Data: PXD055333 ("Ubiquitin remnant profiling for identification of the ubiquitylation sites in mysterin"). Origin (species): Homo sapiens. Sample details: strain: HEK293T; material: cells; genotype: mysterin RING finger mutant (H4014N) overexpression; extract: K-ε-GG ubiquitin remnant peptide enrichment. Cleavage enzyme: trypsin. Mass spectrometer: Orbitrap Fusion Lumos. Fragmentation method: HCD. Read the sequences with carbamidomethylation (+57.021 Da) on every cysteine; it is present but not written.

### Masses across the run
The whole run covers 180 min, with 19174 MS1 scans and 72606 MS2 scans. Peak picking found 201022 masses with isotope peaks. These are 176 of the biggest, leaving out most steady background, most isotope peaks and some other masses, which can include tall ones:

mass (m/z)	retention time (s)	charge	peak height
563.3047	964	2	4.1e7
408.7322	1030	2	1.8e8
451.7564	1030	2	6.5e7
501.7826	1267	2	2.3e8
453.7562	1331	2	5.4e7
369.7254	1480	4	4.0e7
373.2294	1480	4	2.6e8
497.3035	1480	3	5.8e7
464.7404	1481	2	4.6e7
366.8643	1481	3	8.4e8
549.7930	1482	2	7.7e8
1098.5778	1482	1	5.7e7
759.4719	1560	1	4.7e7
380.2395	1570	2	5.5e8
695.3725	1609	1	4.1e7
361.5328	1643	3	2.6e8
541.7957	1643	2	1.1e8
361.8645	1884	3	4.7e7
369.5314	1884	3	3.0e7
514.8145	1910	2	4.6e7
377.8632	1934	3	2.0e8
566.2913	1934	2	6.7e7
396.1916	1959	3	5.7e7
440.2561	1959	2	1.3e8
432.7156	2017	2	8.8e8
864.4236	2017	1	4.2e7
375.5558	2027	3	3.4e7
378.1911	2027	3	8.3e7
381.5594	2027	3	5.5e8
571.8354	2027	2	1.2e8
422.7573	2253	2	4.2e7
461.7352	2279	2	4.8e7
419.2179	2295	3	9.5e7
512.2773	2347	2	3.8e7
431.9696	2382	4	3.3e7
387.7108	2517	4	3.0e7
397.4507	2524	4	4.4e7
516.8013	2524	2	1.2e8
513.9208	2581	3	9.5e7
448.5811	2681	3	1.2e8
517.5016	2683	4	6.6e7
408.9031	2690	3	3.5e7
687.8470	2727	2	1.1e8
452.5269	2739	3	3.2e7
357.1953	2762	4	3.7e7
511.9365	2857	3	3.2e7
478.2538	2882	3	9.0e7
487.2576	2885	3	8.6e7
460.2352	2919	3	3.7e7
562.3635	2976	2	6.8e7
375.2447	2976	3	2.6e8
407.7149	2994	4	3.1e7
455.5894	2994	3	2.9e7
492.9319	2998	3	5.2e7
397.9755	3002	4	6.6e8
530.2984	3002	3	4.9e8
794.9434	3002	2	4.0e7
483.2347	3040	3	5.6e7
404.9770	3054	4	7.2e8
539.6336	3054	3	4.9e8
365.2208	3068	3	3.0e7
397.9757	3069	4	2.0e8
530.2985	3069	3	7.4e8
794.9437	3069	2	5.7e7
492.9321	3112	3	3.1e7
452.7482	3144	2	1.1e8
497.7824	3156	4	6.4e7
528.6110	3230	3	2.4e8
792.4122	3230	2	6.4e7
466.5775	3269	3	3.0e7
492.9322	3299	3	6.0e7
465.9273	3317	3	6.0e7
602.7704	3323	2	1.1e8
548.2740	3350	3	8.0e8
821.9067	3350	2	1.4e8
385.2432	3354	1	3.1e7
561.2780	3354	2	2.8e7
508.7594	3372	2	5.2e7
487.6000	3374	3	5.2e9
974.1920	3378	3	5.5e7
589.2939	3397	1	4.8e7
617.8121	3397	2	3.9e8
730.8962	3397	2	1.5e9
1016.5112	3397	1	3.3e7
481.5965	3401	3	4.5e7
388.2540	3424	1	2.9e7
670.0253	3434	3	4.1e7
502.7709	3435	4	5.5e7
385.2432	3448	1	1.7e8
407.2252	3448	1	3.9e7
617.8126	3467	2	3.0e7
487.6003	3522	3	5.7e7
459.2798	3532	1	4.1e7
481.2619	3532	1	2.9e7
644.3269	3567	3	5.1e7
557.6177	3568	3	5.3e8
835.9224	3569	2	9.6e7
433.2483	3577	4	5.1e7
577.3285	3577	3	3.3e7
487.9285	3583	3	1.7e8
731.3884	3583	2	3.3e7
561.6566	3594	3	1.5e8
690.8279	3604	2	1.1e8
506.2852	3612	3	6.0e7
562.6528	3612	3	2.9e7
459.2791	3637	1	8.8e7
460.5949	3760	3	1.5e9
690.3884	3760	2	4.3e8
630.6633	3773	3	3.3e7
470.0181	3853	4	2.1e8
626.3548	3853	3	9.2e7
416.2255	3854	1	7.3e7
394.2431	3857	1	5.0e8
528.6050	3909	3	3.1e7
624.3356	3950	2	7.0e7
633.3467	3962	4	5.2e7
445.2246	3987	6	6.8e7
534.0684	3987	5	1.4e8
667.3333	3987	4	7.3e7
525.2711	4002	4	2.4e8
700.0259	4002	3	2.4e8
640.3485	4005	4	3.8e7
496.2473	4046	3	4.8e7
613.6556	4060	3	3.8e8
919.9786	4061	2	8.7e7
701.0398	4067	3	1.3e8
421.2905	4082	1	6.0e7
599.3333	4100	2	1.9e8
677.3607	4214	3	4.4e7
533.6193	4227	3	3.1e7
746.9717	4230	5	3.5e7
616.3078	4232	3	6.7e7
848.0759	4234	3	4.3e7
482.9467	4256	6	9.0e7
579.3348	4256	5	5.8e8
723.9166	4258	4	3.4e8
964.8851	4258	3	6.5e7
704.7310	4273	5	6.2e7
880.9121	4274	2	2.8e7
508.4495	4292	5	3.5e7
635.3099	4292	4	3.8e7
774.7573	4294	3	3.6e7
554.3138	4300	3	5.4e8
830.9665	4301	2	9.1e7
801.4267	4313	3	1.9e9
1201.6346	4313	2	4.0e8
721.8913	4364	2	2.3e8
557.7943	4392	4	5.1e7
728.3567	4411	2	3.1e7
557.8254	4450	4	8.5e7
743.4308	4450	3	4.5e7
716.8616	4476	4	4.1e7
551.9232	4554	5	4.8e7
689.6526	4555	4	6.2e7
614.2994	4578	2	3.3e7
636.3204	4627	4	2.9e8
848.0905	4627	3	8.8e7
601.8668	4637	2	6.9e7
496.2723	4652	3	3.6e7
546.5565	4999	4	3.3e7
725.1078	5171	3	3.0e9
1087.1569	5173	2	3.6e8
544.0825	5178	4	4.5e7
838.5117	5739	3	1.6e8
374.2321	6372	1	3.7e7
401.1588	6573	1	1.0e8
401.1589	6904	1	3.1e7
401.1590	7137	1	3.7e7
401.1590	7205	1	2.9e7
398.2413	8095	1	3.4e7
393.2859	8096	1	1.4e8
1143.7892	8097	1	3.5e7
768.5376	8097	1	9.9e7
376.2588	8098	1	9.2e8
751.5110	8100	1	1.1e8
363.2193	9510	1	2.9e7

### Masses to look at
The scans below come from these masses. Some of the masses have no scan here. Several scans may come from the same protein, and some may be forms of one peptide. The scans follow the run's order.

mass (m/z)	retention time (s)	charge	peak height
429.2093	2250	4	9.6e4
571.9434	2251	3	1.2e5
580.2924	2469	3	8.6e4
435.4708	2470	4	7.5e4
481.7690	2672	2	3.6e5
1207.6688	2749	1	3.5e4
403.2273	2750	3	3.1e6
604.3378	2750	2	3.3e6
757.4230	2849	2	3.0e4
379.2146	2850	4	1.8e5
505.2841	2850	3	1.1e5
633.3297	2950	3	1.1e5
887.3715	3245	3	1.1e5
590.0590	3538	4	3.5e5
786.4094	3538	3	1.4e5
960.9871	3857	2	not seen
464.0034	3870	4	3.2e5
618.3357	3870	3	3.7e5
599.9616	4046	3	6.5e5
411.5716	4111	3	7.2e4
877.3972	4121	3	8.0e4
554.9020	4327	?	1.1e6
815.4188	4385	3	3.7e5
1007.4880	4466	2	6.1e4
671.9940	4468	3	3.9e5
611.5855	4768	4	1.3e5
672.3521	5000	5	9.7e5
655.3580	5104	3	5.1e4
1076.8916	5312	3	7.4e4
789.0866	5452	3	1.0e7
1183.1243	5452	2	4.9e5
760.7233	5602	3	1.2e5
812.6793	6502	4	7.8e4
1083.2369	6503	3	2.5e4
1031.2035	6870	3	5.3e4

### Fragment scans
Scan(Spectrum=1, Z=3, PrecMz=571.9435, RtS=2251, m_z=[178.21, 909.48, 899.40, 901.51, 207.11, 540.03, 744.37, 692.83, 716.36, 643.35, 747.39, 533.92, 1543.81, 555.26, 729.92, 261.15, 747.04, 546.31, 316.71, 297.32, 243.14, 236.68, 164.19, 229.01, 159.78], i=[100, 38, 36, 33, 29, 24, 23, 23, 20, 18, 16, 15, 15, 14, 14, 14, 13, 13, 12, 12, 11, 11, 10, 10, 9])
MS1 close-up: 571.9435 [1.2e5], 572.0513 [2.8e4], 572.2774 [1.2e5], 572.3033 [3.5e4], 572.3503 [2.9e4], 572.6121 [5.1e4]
Peptide call: SK[GG]DASLVTNEDHQR
Posterior probability: 0.90
Peak annotations:
| m/z | ion |
|---|---|
| 555.26 | y4+ |
| 692.83 | y12++ |
| 716.36 | b6+ |
| 899.40 | y7+ |

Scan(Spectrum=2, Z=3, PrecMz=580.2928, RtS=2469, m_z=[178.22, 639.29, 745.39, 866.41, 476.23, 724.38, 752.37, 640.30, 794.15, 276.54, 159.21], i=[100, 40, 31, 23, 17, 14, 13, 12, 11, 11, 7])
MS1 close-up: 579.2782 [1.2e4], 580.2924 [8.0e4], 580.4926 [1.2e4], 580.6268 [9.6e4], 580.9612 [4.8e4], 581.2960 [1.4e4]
Peptide call: RFDGYLNQGANNK[GG]K
Posterior probability: 0.90
Peak annotations:
| m/z | ion |
|---|---|
| 476.23 | b4+ |
| 639.29 | b5+ |
| 724.38 | a6+ |
| 745.39 | y6+ |
| 752.37 | b6+ |
| 866.41 | b7+ |

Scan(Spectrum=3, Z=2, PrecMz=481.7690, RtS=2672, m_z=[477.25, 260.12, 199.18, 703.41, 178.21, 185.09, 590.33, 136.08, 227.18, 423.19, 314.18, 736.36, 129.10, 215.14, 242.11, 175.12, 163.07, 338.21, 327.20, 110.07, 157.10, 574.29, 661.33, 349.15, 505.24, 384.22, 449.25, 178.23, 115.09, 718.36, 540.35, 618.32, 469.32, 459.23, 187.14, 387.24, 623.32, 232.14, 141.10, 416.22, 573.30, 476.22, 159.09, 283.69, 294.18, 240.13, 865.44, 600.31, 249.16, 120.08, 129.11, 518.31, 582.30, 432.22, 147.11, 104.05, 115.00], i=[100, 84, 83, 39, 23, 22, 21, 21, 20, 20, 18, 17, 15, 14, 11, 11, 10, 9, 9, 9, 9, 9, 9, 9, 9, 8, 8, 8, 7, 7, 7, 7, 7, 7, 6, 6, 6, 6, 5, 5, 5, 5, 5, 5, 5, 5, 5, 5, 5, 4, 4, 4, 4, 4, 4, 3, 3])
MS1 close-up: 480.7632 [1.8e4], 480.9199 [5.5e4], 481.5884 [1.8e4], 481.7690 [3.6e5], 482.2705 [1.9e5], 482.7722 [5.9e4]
Peptide call: IIK[GG]AYPSG
Posterior probability: 0.99
Peak annotations:
| m/z | ion |
|---|---|
| 136.08 | imm Y |
| 157.10 | int PS-CO |
| 163.07 | y2+ |
| 185.09 | int PS |
| 199.18 | a2+ |
| 227.18 | b2+ |
| 242.11 | y3-H2O+ |
| 260.12 | y3+ |
| 314.18 | int K[GG]A |
| 416.22 | y7-H2O++ |
| 423.19 | y4+ |
| 469.32 | b3+ |
| 476.22 | y5-H2O+ |
| 477.25 | int K[GG]AY |
| 540.35 | b4+ |
| 590.33 | int IK[GG]AY |
| 703.41 | b5+ |
| 718.36 | y6-H2O+ |
| 736.36 | y6+ |

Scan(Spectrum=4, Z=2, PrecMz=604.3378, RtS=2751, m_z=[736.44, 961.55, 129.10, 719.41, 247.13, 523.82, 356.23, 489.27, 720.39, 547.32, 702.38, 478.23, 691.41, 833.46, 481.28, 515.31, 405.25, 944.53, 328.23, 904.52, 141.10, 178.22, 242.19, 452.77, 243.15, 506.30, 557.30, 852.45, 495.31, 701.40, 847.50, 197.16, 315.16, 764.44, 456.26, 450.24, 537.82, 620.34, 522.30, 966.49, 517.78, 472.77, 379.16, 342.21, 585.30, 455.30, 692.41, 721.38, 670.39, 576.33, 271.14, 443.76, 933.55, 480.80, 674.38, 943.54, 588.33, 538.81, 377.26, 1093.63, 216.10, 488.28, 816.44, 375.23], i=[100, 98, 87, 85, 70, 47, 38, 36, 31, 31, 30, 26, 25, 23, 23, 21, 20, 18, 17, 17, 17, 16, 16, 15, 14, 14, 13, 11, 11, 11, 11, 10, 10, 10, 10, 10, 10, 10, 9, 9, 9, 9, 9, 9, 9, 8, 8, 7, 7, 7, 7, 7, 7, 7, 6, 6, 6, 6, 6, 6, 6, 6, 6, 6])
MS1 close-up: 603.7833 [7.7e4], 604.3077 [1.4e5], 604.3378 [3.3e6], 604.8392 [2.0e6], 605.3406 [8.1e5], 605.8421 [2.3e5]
Peptide call: KIYTNVK[GG]ID
Posterior probability: 0.99
Peak annotations:
| m/z | ion |
|---|---|
| 242.19 | b2+ |
| 247.13 | y2+ |
| 315.16 | int TNV |
| 377.26 | a3+ |
| 379.16 | int YTN |
| 405.25 | b3+ |
| 455.30 | int VK[GG]I |
| 456.26 | int NVK[GG] |
| 472.77 | b7-NH3++ |
| 478.23 | int YTNV |
| 481.28 | b7++ |
| 488.28 | b4-H2O+ |
| 489.27 | y3+ |
| 506.30 | b4+ |
| 537.82 | b8++ |
| 557.30 | int TNVK[GG] |
| 588.33 | y4+ |
| 620.34 | b5+ |
| 691.41 | a6+ |
| 701.40 | b6-H2O+ |
| 702.38 | y5+ |
| 719.41 | b6+ |
| 933.55 | a7+ |
| 943.54 | b7-H2O+ |
| 944.53 | b7-NH3+ |
| 961.55 | b7+ |
| 966.49 | y7+ |

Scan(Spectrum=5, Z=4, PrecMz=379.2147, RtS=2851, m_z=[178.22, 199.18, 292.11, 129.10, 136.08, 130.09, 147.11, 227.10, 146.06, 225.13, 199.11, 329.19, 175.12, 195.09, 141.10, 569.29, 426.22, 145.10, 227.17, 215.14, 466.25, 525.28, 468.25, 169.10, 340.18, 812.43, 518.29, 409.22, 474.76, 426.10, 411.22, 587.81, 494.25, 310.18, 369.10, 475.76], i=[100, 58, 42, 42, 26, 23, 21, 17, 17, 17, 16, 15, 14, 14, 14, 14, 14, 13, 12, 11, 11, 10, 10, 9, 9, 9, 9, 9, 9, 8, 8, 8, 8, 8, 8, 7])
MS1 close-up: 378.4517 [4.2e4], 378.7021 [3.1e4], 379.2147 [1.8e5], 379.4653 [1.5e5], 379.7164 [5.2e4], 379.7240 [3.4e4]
Peptide call: LLPELHK[GG]TGTYK
Posterior probability: 0.99
Peak annotations:
| m/z | ion |
|---|---|
| 129.10 | y1-H2O+ |
| 130.09 | y1-NH3+ |
| 136.08 | imm Y |
| 147.11 | y1+ |
| 199.18 | a2+ |
| 227.17 | b2+ |
| 310.18 | y2+ |
| 340.18 | int LPE |
| 411.22 | y3+ |
| 468.25 | y4+ |
| 569.29 | y5+ |

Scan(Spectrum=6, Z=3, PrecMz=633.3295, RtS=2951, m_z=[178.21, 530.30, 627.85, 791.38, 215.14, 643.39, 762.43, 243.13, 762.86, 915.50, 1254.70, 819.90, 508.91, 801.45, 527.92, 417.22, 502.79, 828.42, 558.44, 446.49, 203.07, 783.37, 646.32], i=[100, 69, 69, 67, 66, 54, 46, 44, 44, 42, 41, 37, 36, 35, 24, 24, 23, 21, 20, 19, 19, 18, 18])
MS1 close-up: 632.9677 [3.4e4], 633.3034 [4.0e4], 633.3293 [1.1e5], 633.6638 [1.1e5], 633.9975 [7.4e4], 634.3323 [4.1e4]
Peptide call: LEADQSPK[GG]NSAILQNR
Posterior probability: 0.90
Peak annotations:
| m/z | ion |
|---|---|
| 215.14 | a2+ |
| 243.13 | b2+ |
| 417.22 | y3+ |
| 530.30 | y4+ |
| 627.85 | y10++ |
| 643.39 | y5+ |
| 801.45 | y7+ |
| 819.90 | y14-NH3++ |
| 828.42 | y14++ |
| 915.50 | y8+ |
| 1254.70 | y10+ |

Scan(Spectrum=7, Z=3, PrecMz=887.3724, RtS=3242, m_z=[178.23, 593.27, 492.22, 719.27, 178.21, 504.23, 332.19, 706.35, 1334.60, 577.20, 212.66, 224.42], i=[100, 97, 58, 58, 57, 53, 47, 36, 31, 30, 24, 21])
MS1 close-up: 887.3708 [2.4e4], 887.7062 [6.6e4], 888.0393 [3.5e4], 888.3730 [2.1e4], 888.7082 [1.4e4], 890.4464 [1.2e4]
Peptide call: GGSCSQAACSNSAQGSDESLITCK[GG]A
Posterior probability: 0.90
Peak annotations:
| m/z | ion |
|---|---|
| 332.19 | y2+ |
| 492.22 | y3+ |
| 504.23 | int TCK[GG] |
| 577.20 | b6+ |
| 593.27 | y4+ |
| 706.35 | y5+ |
| 719.27 | b8+ |

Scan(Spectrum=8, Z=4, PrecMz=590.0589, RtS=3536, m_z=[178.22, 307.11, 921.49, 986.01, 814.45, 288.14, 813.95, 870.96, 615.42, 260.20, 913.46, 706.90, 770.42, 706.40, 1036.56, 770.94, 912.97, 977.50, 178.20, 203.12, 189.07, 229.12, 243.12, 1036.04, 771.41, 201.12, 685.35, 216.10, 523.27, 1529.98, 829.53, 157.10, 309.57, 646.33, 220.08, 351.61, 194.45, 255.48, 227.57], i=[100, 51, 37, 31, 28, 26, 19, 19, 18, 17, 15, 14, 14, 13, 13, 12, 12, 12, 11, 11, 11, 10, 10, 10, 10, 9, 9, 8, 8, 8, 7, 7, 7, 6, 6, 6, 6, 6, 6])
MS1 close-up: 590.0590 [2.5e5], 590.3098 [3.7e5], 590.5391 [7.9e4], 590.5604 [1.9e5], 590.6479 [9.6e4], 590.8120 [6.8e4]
Peptide call: VGMVETNSQDRPVDDVK[GG]IIK
Posterior probability: 0.95
Peak annotations:
| m/z | ion |
|---|---|
| 157.10 | b2+ |
| 260.20 | y2+ |
| 288.14 | b3+ |
| 615.42 | y4+ |
| 706.40 | y11++ |
| 706.90 | y11++ isotope |
| 770.42 | y12++ |
| 813.95 | y13++ |
| 814.45 | y13++ isotope |
| 829.53 | y6+ |
| 870.96 | y14++ |
| 912.97 | y15-NH3++ |
| 921.49 | y15++ |
| 977.50 | y16-NH3++ |
| 986.01 | y16++ |

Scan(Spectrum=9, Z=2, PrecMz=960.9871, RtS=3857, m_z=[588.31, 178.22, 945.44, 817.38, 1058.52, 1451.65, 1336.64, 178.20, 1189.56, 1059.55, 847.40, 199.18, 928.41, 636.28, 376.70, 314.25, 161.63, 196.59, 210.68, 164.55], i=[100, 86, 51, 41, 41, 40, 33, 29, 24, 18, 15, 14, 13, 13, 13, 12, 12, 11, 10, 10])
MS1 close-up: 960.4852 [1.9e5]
Peptide call: IIK[GG]DFMIQGGDPTGTGR isolated at M+1
Posterior probability: 0.99
Peak annotations:
| m/z | ion |
|---|---|
| 199.18 | a2+ |
| 588.31 | y6+ |
| 636.28 | int K[GG]DFM |
| 817.38 | y9+ |
| 847.40 | y15++ |
| 928.41 | y10-NH3+ |
| 945.44 | y10+ |
| 1058.52 | y11+ |
| 1189.56 | y12+ |
| 1336.64 | y13+ |
| 1451.65 | y14+ |

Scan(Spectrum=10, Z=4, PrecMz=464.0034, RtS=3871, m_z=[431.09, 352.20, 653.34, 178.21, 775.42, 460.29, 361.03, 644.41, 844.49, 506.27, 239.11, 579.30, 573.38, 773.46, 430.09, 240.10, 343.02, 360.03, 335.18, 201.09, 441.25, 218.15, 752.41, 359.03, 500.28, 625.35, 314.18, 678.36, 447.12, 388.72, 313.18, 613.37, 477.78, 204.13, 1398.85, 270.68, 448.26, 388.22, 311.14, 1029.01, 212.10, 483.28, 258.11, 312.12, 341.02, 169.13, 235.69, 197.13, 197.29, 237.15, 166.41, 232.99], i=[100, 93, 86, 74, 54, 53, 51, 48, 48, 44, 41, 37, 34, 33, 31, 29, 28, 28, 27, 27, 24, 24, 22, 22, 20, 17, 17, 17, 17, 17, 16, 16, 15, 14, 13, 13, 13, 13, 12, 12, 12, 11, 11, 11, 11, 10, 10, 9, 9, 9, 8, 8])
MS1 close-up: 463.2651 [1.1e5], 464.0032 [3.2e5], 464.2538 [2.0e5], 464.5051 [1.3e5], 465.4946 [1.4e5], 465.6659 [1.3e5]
Peptide call: THLPGFVEQAEALK[GG]AK
Posterior probability: 0.99
Peak annotations:
| m/z | ion |
|---|---|
| 218.15 | y2+ |
| 239.11 | b2+ |
| 352.20 | b3+ |
| 460.29 | y3+ |
| 477.78 | y8-H2O++ |
| 506.27 | b5+ |
| 573.38 | y4+ |
| 644.41 | y5+ |
| 653.34 | b6+ |
| 752.41 | b7+ |
| 773.46 | y6+ |
| 844.49 | y7+ |

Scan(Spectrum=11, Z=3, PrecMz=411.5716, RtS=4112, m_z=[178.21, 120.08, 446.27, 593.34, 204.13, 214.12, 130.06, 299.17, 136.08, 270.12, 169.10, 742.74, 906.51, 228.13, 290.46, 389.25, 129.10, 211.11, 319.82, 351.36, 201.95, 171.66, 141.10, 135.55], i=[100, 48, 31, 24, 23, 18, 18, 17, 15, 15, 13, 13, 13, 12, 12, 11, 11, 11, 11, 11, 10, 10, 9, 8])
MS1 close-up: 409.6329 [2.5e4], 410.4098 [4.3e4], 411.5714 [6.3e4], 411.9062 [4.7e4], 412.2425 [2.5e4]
Peptide call: VNLAELFK[GG]GK
Posterior probability: 0.99
Peak annotations:
| m/z | ion |
|---|---|
| 120.08 | imm F |
| 129.10 | y1-H2O+ |
| 204.13 | y2+ |
| 214.12 | b2+ |
| 299.17 | int NLA |
| 446.27 | y3+ |
| 593.34 | y4+ |
| 906.51 | y7+ |

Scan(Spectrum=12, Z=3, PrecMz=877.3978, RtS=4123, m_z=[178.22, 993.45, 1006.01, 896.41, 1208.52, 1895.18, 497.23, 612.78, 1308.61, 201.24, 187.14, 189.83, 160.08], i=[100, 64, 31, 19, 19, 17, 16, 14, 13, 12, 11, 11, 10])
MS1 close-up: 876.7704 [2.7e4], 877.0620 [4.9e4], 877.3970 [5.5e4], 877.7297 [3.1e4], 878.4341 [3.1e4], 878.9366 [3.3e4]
Peptide call: ITPEFSK[GG]WASDEMPSTSNGESSK isolated at M+1
Posterior probability: 0.60
Peak annotations:
| m/z | ion |
|---|---|
| 187.14 | a2+ |
| 497.23 | y10++ |
| 896.41 | y9+ |
| 993.45 | y10+ |

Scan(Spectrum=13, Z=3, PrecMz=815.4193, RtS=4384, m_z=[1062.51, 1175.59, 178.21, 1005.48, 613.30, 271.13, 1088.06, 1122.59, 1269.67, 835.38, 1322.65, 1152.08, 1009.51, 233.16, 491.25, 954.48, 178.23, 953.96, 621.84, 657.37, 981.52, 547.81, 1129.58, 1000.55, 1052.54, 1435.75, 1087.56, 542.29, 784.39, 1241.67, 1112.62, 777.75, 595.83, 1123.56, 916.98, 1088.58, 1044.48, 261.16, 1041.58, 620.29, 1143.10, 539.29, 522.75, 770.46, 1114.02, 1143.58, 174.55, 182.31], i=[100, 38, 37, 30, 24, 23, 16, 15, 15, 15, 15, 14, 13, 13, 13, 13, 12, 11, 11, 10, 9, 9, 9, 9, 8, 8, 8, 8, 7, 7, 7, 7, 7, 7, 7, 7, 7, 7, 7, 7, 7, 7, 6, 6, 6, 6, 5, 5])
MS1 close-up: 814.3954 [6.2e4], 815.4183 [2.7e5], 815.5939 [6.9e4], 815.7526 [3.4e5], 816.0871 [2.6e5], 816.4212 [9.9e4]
Peptide call: [Acetyl]-VEADRPGK[GG]LFIGGLNTETNEK
Posterior probability: 0.99
Peak annotations:
| m/z | ion |
|---|---|
| 233.16 | int LF-CO |
| 261.16 | int LF |
| 271.13 | b2+ |
| 491.25 | y4+ |
| 522.75 | y10-H2O++ |
| 613.30 | b5+ |
| 620.29 | y5+ |
| 657.37 | int PGK[GG]LF |
| 835.38 | y7+ |
| 981.52 | a8+ |
| 1005.48 | y9+ |
| 1009.51 | b8+ |
| 1062.51 | y10+ |
| 1087.56 | y19++ |
| 1088.06 | y19++ isotope |
| 1122.59 | b9+ |
| 1143.58 | y20-NH3++ |
| 1152.08 | y20++ |
| 1175.59 | y11+ |
| 1241.67 | a10+ |
| 1269.67 | b10+ |
| 1322.65 | y12+ |
| 1435.75 | y13+ |

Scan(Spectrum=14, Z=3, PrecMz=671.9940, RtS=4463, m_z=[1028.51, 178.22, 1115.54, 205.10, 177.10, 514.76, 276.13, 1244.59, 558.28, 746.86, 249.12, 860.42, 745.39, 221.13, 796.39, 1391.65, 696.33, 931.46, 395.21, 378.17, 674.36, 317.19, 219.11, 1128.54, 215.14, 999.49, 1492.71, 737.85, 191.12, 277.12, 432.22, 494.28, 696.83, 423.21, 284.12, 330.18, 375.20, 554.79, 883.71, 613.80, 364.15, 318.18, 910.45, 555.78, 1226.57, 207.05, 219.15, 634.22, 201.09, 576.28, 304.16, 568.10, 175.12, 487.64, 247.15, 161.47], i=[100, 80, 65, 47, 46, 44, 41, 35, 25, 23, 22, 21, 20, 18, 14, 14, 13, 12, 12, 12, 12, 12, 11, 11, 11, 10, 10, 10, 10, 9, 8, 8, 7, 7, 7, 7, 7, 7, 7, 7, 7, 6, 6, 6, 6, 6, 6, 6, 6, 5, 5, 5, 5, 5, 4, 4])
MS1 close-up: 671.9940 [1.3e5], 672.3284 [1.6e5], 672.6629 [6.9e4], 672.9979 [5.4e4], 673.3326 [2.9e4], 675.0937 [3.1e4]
Peptide call: GFAFVTFESPADAK[GG]DAAR
Posterior probability: 0.99
Peak annotations:
| m/z | ion |
|---|---|
| 175.12 | y1+ |
| 177.10 | a2+ |
| 191.12 | int FA-CO |
| 205.10 | b2+ |
| 219.11 | int FA |
| 221.13 | int TF-CO |
| 247.15 | int FV |
| 249.12 | int TF |
| 276.13 | b3+ |
| 277.12 | int FE |
| 284.12 | int PAD |
| 317.19 | y3+ |
| 318.18 | int AFV |
| 364.15 | int FES |
| 378.17 | int TFE |
| 395.21 | a4+ |
| 423.21 | b4+ |
| 432.22 | y4+ |
| 514.76 | y9++ |
| 558.28 | y10++ |
| 613.80 | y11-H2O++ |
| 674.36 | y5+ |
| 696.33 | y12++ |
| 737.85 | y13-H2O++ |
| 745.39 | y6+ |
| 746.86 | y13++ |
| 796.39 | y14++ |
| 860.42 | y7+ |
| 931.46 | y8+ |
| 1028.51 | y9+ |
| 1115.54 | y10+ |
| 1226.57 | y11-H2O+ |
| 1244.59 | y11+ |
| 1391.65 | y12+ |
| 1492.71 | y13+ |

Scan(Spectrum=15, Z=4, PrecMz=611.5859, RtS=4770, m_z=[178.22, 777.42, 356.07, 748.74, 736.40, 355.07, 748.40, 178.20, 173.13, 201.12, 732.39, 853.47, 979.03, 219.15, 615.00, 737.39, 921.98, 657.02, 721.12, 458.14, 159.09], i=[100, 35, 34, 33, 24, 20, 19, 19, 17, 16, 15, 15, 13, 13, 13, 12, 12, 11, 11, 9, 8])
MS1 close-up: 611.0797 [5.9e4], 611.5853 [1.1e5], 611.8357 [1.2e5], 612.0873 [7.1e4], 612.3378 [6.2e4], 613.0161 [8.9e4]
Peptide call: LSSSIIHEIDSILGNKPYSK[GG]K
Posterior probability: 0.75
Lower-ranked matches: LSSSIIHEIDSILGNKPYSKK[GG], 0.10
The doubt is over which residue is modified.
Peak annotations (first sequence):
| m/z | ion |
|---|---|
| 173.13 | a2+ |
| 201.12 | b2+ |
| 615.00 | y15+++ |
| 732.39 | y12++ |
| 736.40 | y5+ |
| 748.40 | y19+++ |
| 748.74 | y19+++ isotope |
| 777.42 | y20+++ |
| 853.47 | y14++ |
| 921.98 | y15++ |

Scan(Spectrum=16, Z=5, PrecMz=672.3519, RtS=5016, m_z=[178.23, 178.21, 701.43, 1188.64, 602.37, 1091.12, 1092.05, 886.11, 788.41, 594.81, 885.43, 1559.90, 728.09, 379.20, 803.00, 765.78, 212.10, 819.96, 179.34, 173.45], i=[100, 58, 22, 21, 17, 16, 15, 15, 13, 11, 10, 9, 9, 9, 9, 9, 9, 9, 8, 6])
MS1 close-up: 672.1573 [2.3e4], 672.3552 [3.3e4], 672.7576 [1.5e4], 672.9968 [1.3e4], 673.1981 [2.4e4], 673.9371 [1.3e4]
Peptide call: KGVLFGVPGAFTPGCSK[GG]THLPGFVEQAEALK isolated at M+1
Posterior probability: 0.60
Peak annotations:
| m/z | ion |
|---|---|
| 594.81 | y11++ |
| 602.37 | b6+ |
| 701.43 | b7+ |
| 788.41 | y7+ |
| 886.11 | y24+++ |
| 1092.05 | y19++ |
| 1188.64 | y11+ |

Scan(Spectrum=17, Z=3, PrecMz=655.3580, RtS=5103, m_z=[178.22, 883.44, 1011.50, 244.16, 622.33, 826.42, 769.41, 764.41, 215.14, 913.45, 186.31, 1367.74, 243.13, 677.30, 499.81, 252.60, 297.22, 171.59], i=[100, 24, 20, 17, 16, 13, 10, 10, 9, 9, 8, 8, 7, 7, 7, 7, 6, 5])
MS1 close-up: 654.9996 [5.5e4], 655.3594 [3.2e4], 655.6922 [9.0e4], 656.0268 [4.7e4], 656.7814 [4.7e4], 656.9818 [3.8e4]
Peptide call: LELK[GG]ELIGAGGFGQVYR
Posterior probability: 0.90
Peak annotations:
| m/z | ion |
|---|---|
| 215.14 | a2+ |
| 243.13 | b2+ |
| 622.33 | y5+ |
| 764.41 | b14++ |
| 826.42 | y7+ |
| 883.44 | y8+ |
| 1011.50 | y10+ |

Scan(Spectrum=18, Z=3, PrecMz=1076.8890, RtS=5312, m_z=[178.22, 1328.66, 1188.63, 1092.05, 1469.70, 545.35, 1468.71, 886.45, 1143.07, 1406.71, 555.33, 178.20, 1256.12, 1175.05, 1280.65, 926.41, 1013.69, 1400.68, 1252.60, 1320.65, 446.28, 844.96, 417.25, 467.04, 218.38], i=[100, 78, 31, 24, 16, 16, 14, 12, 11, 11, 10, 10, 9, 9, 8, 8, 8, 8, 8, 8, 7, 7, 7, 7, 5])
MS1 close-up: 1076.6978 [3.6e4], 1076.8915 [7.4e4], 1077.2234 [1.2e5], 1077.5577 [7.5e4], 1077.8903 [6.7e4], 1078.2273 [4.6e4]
Peptide call: GVLFGVPGAFTPGCSK[GG]THLPGFVEQAEALK
Posterior probability: 0.60
Peak annotations:
| m/z | ion |
|---|---|
| 417.25 | b4+ |
| 555.33 | b6-H2O+ |
| 1092.05 | y19++ |
| 1188.63 | y11+ |
| 1328.66 | y24++ |
| 1406.71 | y26++ |

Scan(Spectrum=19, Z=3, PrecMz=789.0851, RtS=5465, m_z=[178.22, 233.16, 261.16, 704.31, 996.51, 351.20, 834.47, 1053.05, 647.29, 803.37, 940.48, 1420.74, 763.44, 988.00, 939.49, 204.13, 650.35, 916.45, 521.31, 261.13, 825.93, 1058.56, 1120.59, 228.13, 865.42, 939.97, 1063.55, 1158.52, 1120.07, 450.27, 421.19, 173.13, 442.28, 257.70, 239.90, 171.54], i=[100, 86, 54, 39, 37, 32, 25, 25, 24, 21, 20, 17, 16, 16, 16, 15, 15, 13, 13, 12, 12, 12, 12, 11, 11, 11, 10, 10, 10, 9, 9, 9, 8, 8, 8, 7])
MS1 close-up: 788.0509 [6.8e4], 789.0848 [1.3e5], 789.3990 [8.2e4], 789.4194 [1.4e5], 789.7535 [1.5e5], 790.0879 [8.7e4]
Peptide call: LFIGGLNTETNEK[GG]ALEAVFGK
Posterior probability: 0.99
Peak annotations:
| m/z | ion |
|---|---|
| 204.13 | y2+ |
| 228.13 | int LN |
| 233.16 | a2+ |
| 261.16 | b2+ |
| 351.20 | y3+ |
| 450.27 | y4+ |
| 521.31 | y5+ |
| 650.35 | y6+ |
| 763.44 | y7+ |
| 825.93 | y14++ |
| 834.47 | y8+ |
| 939.49 | y16++ |
| 988.00 | y18-NH3++ |
| 996.51 | y18++ |
| 1053.05 | y19++ |
| 1420.74 | y12+ |

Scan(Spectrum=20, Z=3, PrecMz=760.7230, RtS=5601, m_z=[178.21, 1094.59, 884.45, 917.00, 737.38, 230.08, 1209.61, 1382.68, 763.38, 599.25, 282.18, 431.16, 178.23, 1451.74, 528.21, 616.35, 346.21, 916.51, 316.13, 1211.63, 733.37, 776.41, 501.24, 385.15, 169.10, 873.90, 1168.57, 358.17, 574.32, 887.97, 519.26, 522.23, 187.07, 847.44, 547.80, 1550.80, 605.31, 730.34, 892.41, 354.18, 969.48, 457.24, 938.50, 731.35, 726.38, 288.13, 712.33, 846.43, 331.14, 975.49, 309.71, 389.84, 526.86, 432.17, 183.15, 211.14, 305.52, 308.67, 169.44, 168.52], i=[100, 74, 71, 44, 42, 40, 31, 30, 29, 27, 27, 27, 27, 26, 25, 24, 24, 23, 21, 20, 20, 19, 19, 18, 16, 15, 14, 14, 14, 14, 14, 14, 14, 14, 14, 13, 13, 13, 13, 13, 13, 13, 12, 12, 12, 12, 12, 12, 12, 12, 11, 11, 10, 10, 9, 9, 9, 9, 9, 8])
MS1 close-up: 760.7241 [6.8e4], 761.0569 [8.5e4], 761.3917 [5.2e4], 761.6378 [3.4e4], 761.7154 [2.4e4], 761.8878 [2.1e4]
Peptide call: EGFDPAIVK[GG]DPLFYLDAQK
Posterior probability: 0.99
Peak annotations:
| m/z | ion |
|---|---|
| 169.10 | int PA |
| 183.15 | int PL-CO |
| 187.07 | b2+ |
| 211.14 | int PL |
| 282.18 | int PAI |
| 316.13 | b3-H2O+ |
| 346.21 | y3+ |
| 358.17 | int K[GG]D |
| 431.16 | b4-H2O+ |
| 457.24 | int VK[GG]D |
| 528.21 | b5-H2O+ |
| 547.80 | y9++ |
| 574.32 | y5+ |
| 599.25 | b6-H2O+ |
| 605.31 | y10++ |
| 712.33 | b7-H2O+ |
| 726.38 | y11++ |
| 730.34 | b7+ |
| 737.38 | y6+ |
| 763.38 | b13-H2O++ |
| 884.45 | y7+ |
| 916.51 | y15++ |
| 917.00 | y15++ isotope |
| 1094.59 | y9+ |
| 1168.57 | b10-H2O+ |
| 1209.61 | y10+ |
| 1451.74 | y11+ |
| 1550.80 | y12+ |

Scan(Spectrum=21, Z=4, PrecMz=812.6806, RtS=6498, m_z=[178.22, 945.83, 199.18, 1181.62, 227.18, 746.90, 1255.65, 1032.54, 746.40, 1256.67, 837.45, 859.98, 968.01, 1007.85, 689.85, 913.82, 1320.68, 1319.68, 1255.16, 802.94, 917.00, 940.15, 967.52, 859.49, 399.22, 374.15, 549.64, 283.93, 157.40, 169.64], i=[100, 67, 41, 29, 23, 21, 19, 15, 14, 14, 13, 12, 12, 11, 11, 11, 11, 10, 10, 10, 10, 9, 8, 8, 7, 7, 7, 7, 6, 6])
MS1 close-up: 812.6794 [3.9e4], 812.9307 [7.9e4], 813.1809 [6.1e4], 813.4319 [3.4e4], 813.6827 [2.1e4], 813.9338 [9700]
Peptide call: LLADPTGAFGK[GG]ETDLLLDDSLVSIFGNRR
Posterior probability: 0.90
Peak annotations:
| m/z | ion |
|---|---|
| 199.18 | a2+ |
| 227.18 | b2+ |
| 689.85 | y12++ |
| 746.40 | y13++ |
| 746.90 | y13++ isotope |
| 802.94 | y14++ |
| 859.49 | y15++ |
| 859.98 | y15++ isotope |
| 917.00 | y16++ |
| 945.83 | y25+++ |
| 967.52 | y17++ |
| 1007.85 | y27+++ |
| 1181.62 | y20++ |
| 1255.16 | y21++ |

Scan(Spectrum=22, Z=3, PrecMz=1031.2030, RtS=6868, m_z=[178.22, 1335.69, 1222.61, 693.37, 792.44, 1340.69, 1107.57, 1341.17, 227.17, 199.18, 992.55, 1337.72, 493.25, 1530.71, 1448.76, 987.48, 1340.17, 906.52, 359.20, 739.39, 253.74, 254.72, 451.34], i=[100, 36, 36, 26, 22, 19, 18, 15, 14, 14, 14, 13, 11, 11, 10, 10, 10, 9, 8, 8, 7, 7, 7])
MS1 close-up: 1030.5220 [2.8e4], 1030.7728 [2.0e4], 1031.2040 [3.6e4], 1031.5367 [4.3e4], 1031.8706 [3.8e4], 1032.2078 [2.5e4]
Peptide call: LLADPTGAFGK[GG]ETDLLLDDSLVSIFGNR
Posterior probability: 0.90
Peak annotations:
| m/z | ion |
|---|---|
| 199.18 | a2+ |
| 227.17 | b2+ |
| 493.25 | y4+ |
| 693.37 | y6+ |
| 739.39 | b8+ |
| 792.44 | y7+ |
| 992.55 | y9+ |
| 1107.57 | y10+ |
| 1222.61 | y11+ |
| 1335.69 | y12+ |
| 1340.17 | y24++ |
| 1448.76 | y13+ |

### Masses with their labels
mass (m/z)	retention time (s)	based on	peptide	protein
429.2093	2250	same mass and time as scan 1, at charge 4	SK[GG]DASLVTNEDHQR	CENPF
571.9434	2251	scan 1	SK[GG]DASLVTNEDHQR	CENPF
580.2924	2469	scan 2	RFDGYLNQGANNK[GG]K	SLC27A4
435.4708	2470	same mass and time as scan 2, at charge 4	RFDGYLNQGANNK[GG]K	SLC27A4
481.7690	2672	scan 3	IIK[GG]AYPSG	PPIL1
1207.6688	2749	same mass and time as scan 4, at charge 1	KIYTNVK[GG]ID	TM9SF3
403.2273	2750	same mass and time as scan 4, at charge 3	KIYTNVK[GG]ID	TM9SF3
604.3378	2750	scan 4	KIYTNVK[GG]ID	TM9SF3
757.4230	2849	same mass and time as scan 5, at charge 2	LLPELHK[GG]TGTYK	SLC27A4
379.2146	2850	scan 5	LLPELHK[GG]TGTYK	SLC27A4
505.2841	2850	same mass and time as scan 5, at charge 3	LLPELHK[GG]TGTYK	SLC27A4
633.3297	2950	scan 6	LEADQSPK[GG]NSAILQNR	CENPF
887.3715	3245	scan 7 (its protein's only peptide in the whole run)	GGSCSQAACSNSAQGSDESLITCK[GG]A	HLA-C (rests on one peptide)
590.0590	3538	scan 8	VGMVETNSQDRPVDDVK[GG]IIK	PPIL1
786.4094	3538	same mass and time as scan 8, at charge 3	VGMVETNSQDRPVDDVK[GG]IIK	PPIL1
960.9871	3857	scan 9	IIK[GG]DFMIQGGDPTGTGR isolated at M+1	PPIL1
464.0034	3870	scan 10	THLPGFVEQAEALK[GG]AK	PRDX5
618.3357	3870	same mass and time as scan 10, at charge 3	THLPGFVEQAEALK[GG]AK	PRDX5
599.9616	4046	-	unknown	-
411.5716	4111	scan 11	VNLAELFK[GG]GK	PRDX5
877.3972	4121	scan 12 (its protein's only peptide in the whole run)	ITPEFSK[GG]WASDEMPSTSNGESSK isolated at M+1 (uncertain)	RNF220, if the peptide is right (rests on one peptide)
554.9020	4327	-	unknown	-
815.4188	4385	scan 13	[Acetyl]-VEADRPGK[GG]LFIGGLNTETNEK	RBMX (or a close relative)
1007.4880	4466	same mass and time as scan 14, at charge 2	GFAFVTFESPADAK[GG]DAAR	RBMX (or a close relative)
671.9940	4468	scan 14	GFAFVTFESPADAK[GG]DAAR	RBMX (or a close relative)
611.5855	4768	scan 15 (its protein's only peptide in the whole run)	LSSSIIHEIDSILGNKPYSK[GG]K (site uncertain)	KCNAB2 (rests on one peptide)
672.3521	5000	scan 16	KGVLFGVPGAFTPGCSK[GG]THLPGFVEQAEALK isolated at M+1 (uncertain)	PRDX5, if the peptide is right
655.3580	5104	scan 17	LELK[GG]ELIGAGGFGQVYR	MAP3K21
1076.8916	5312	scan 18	GVLFGVPGAFTPGCSK[GG]THLPGFVEQAEALK (uncertain)	PRDX5, if the peptide is right
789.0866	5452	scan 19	LFIGGLNTETNEK[GG]ALEAVFGK	RBMX
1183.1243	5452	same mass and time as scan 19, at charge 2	LFIGGLNTETNEK[GG]ALEAVFGK	RBMX
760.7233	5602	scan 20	EGFDPAIVK[GG]DPLFYLDAQK	SLC27A4
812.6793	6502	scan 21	LLADPTGAFGK[GG]ETDLLLDDSLVSIFGNRR	PRDX5
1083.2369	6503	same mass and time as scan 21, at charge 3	LLADPTGAFGK[GG]ETDLLLDDSLVSIFGNRR	PRDX5
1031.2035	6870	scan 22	LLADPTGAFGK[GG]ETDLLLDDSLVSIFGNR	PRDX5

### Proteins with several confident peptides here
- Scans 1 and 6: 2 peptides of Centromere protein F (CENPF, P49454). These scans cover residues 769-782 and 816-831 of its 3114 residues.
- Scans 2, 5 and 20: 3 peptides of Long-chain fatty acid transport protein 4 (SLC27A4, Q6P1M0). These scans cover residues 459-472, 584-595 and 604-622 of its 643 residues.
- Scans 3, 8 and 9: 3 peptides of Peptidyl-prolyl cis-trans isomerase-like 1 (PPIL1, Q9Y3C6). These scans cover residues 56-72 and 142-166 of its 166 residues.
- Scans 10, 11, 21 and 22: 4 peptides of Peroxiredoxin-5, mitochondrial (PRDX5, P30044). These scans cover residues 76-85, 103-118 and 149-177 of its 214 residues. Scans 16 and 18 may belong here too.
- Scans 13, 14 and 19: 3 peptides of RNA-binding motif protein, X chromosome (RBMX, P38159). These scans cover residues 2-30 and 50-67 of its 391 residues. 2 of the peptides could also come from a close relative.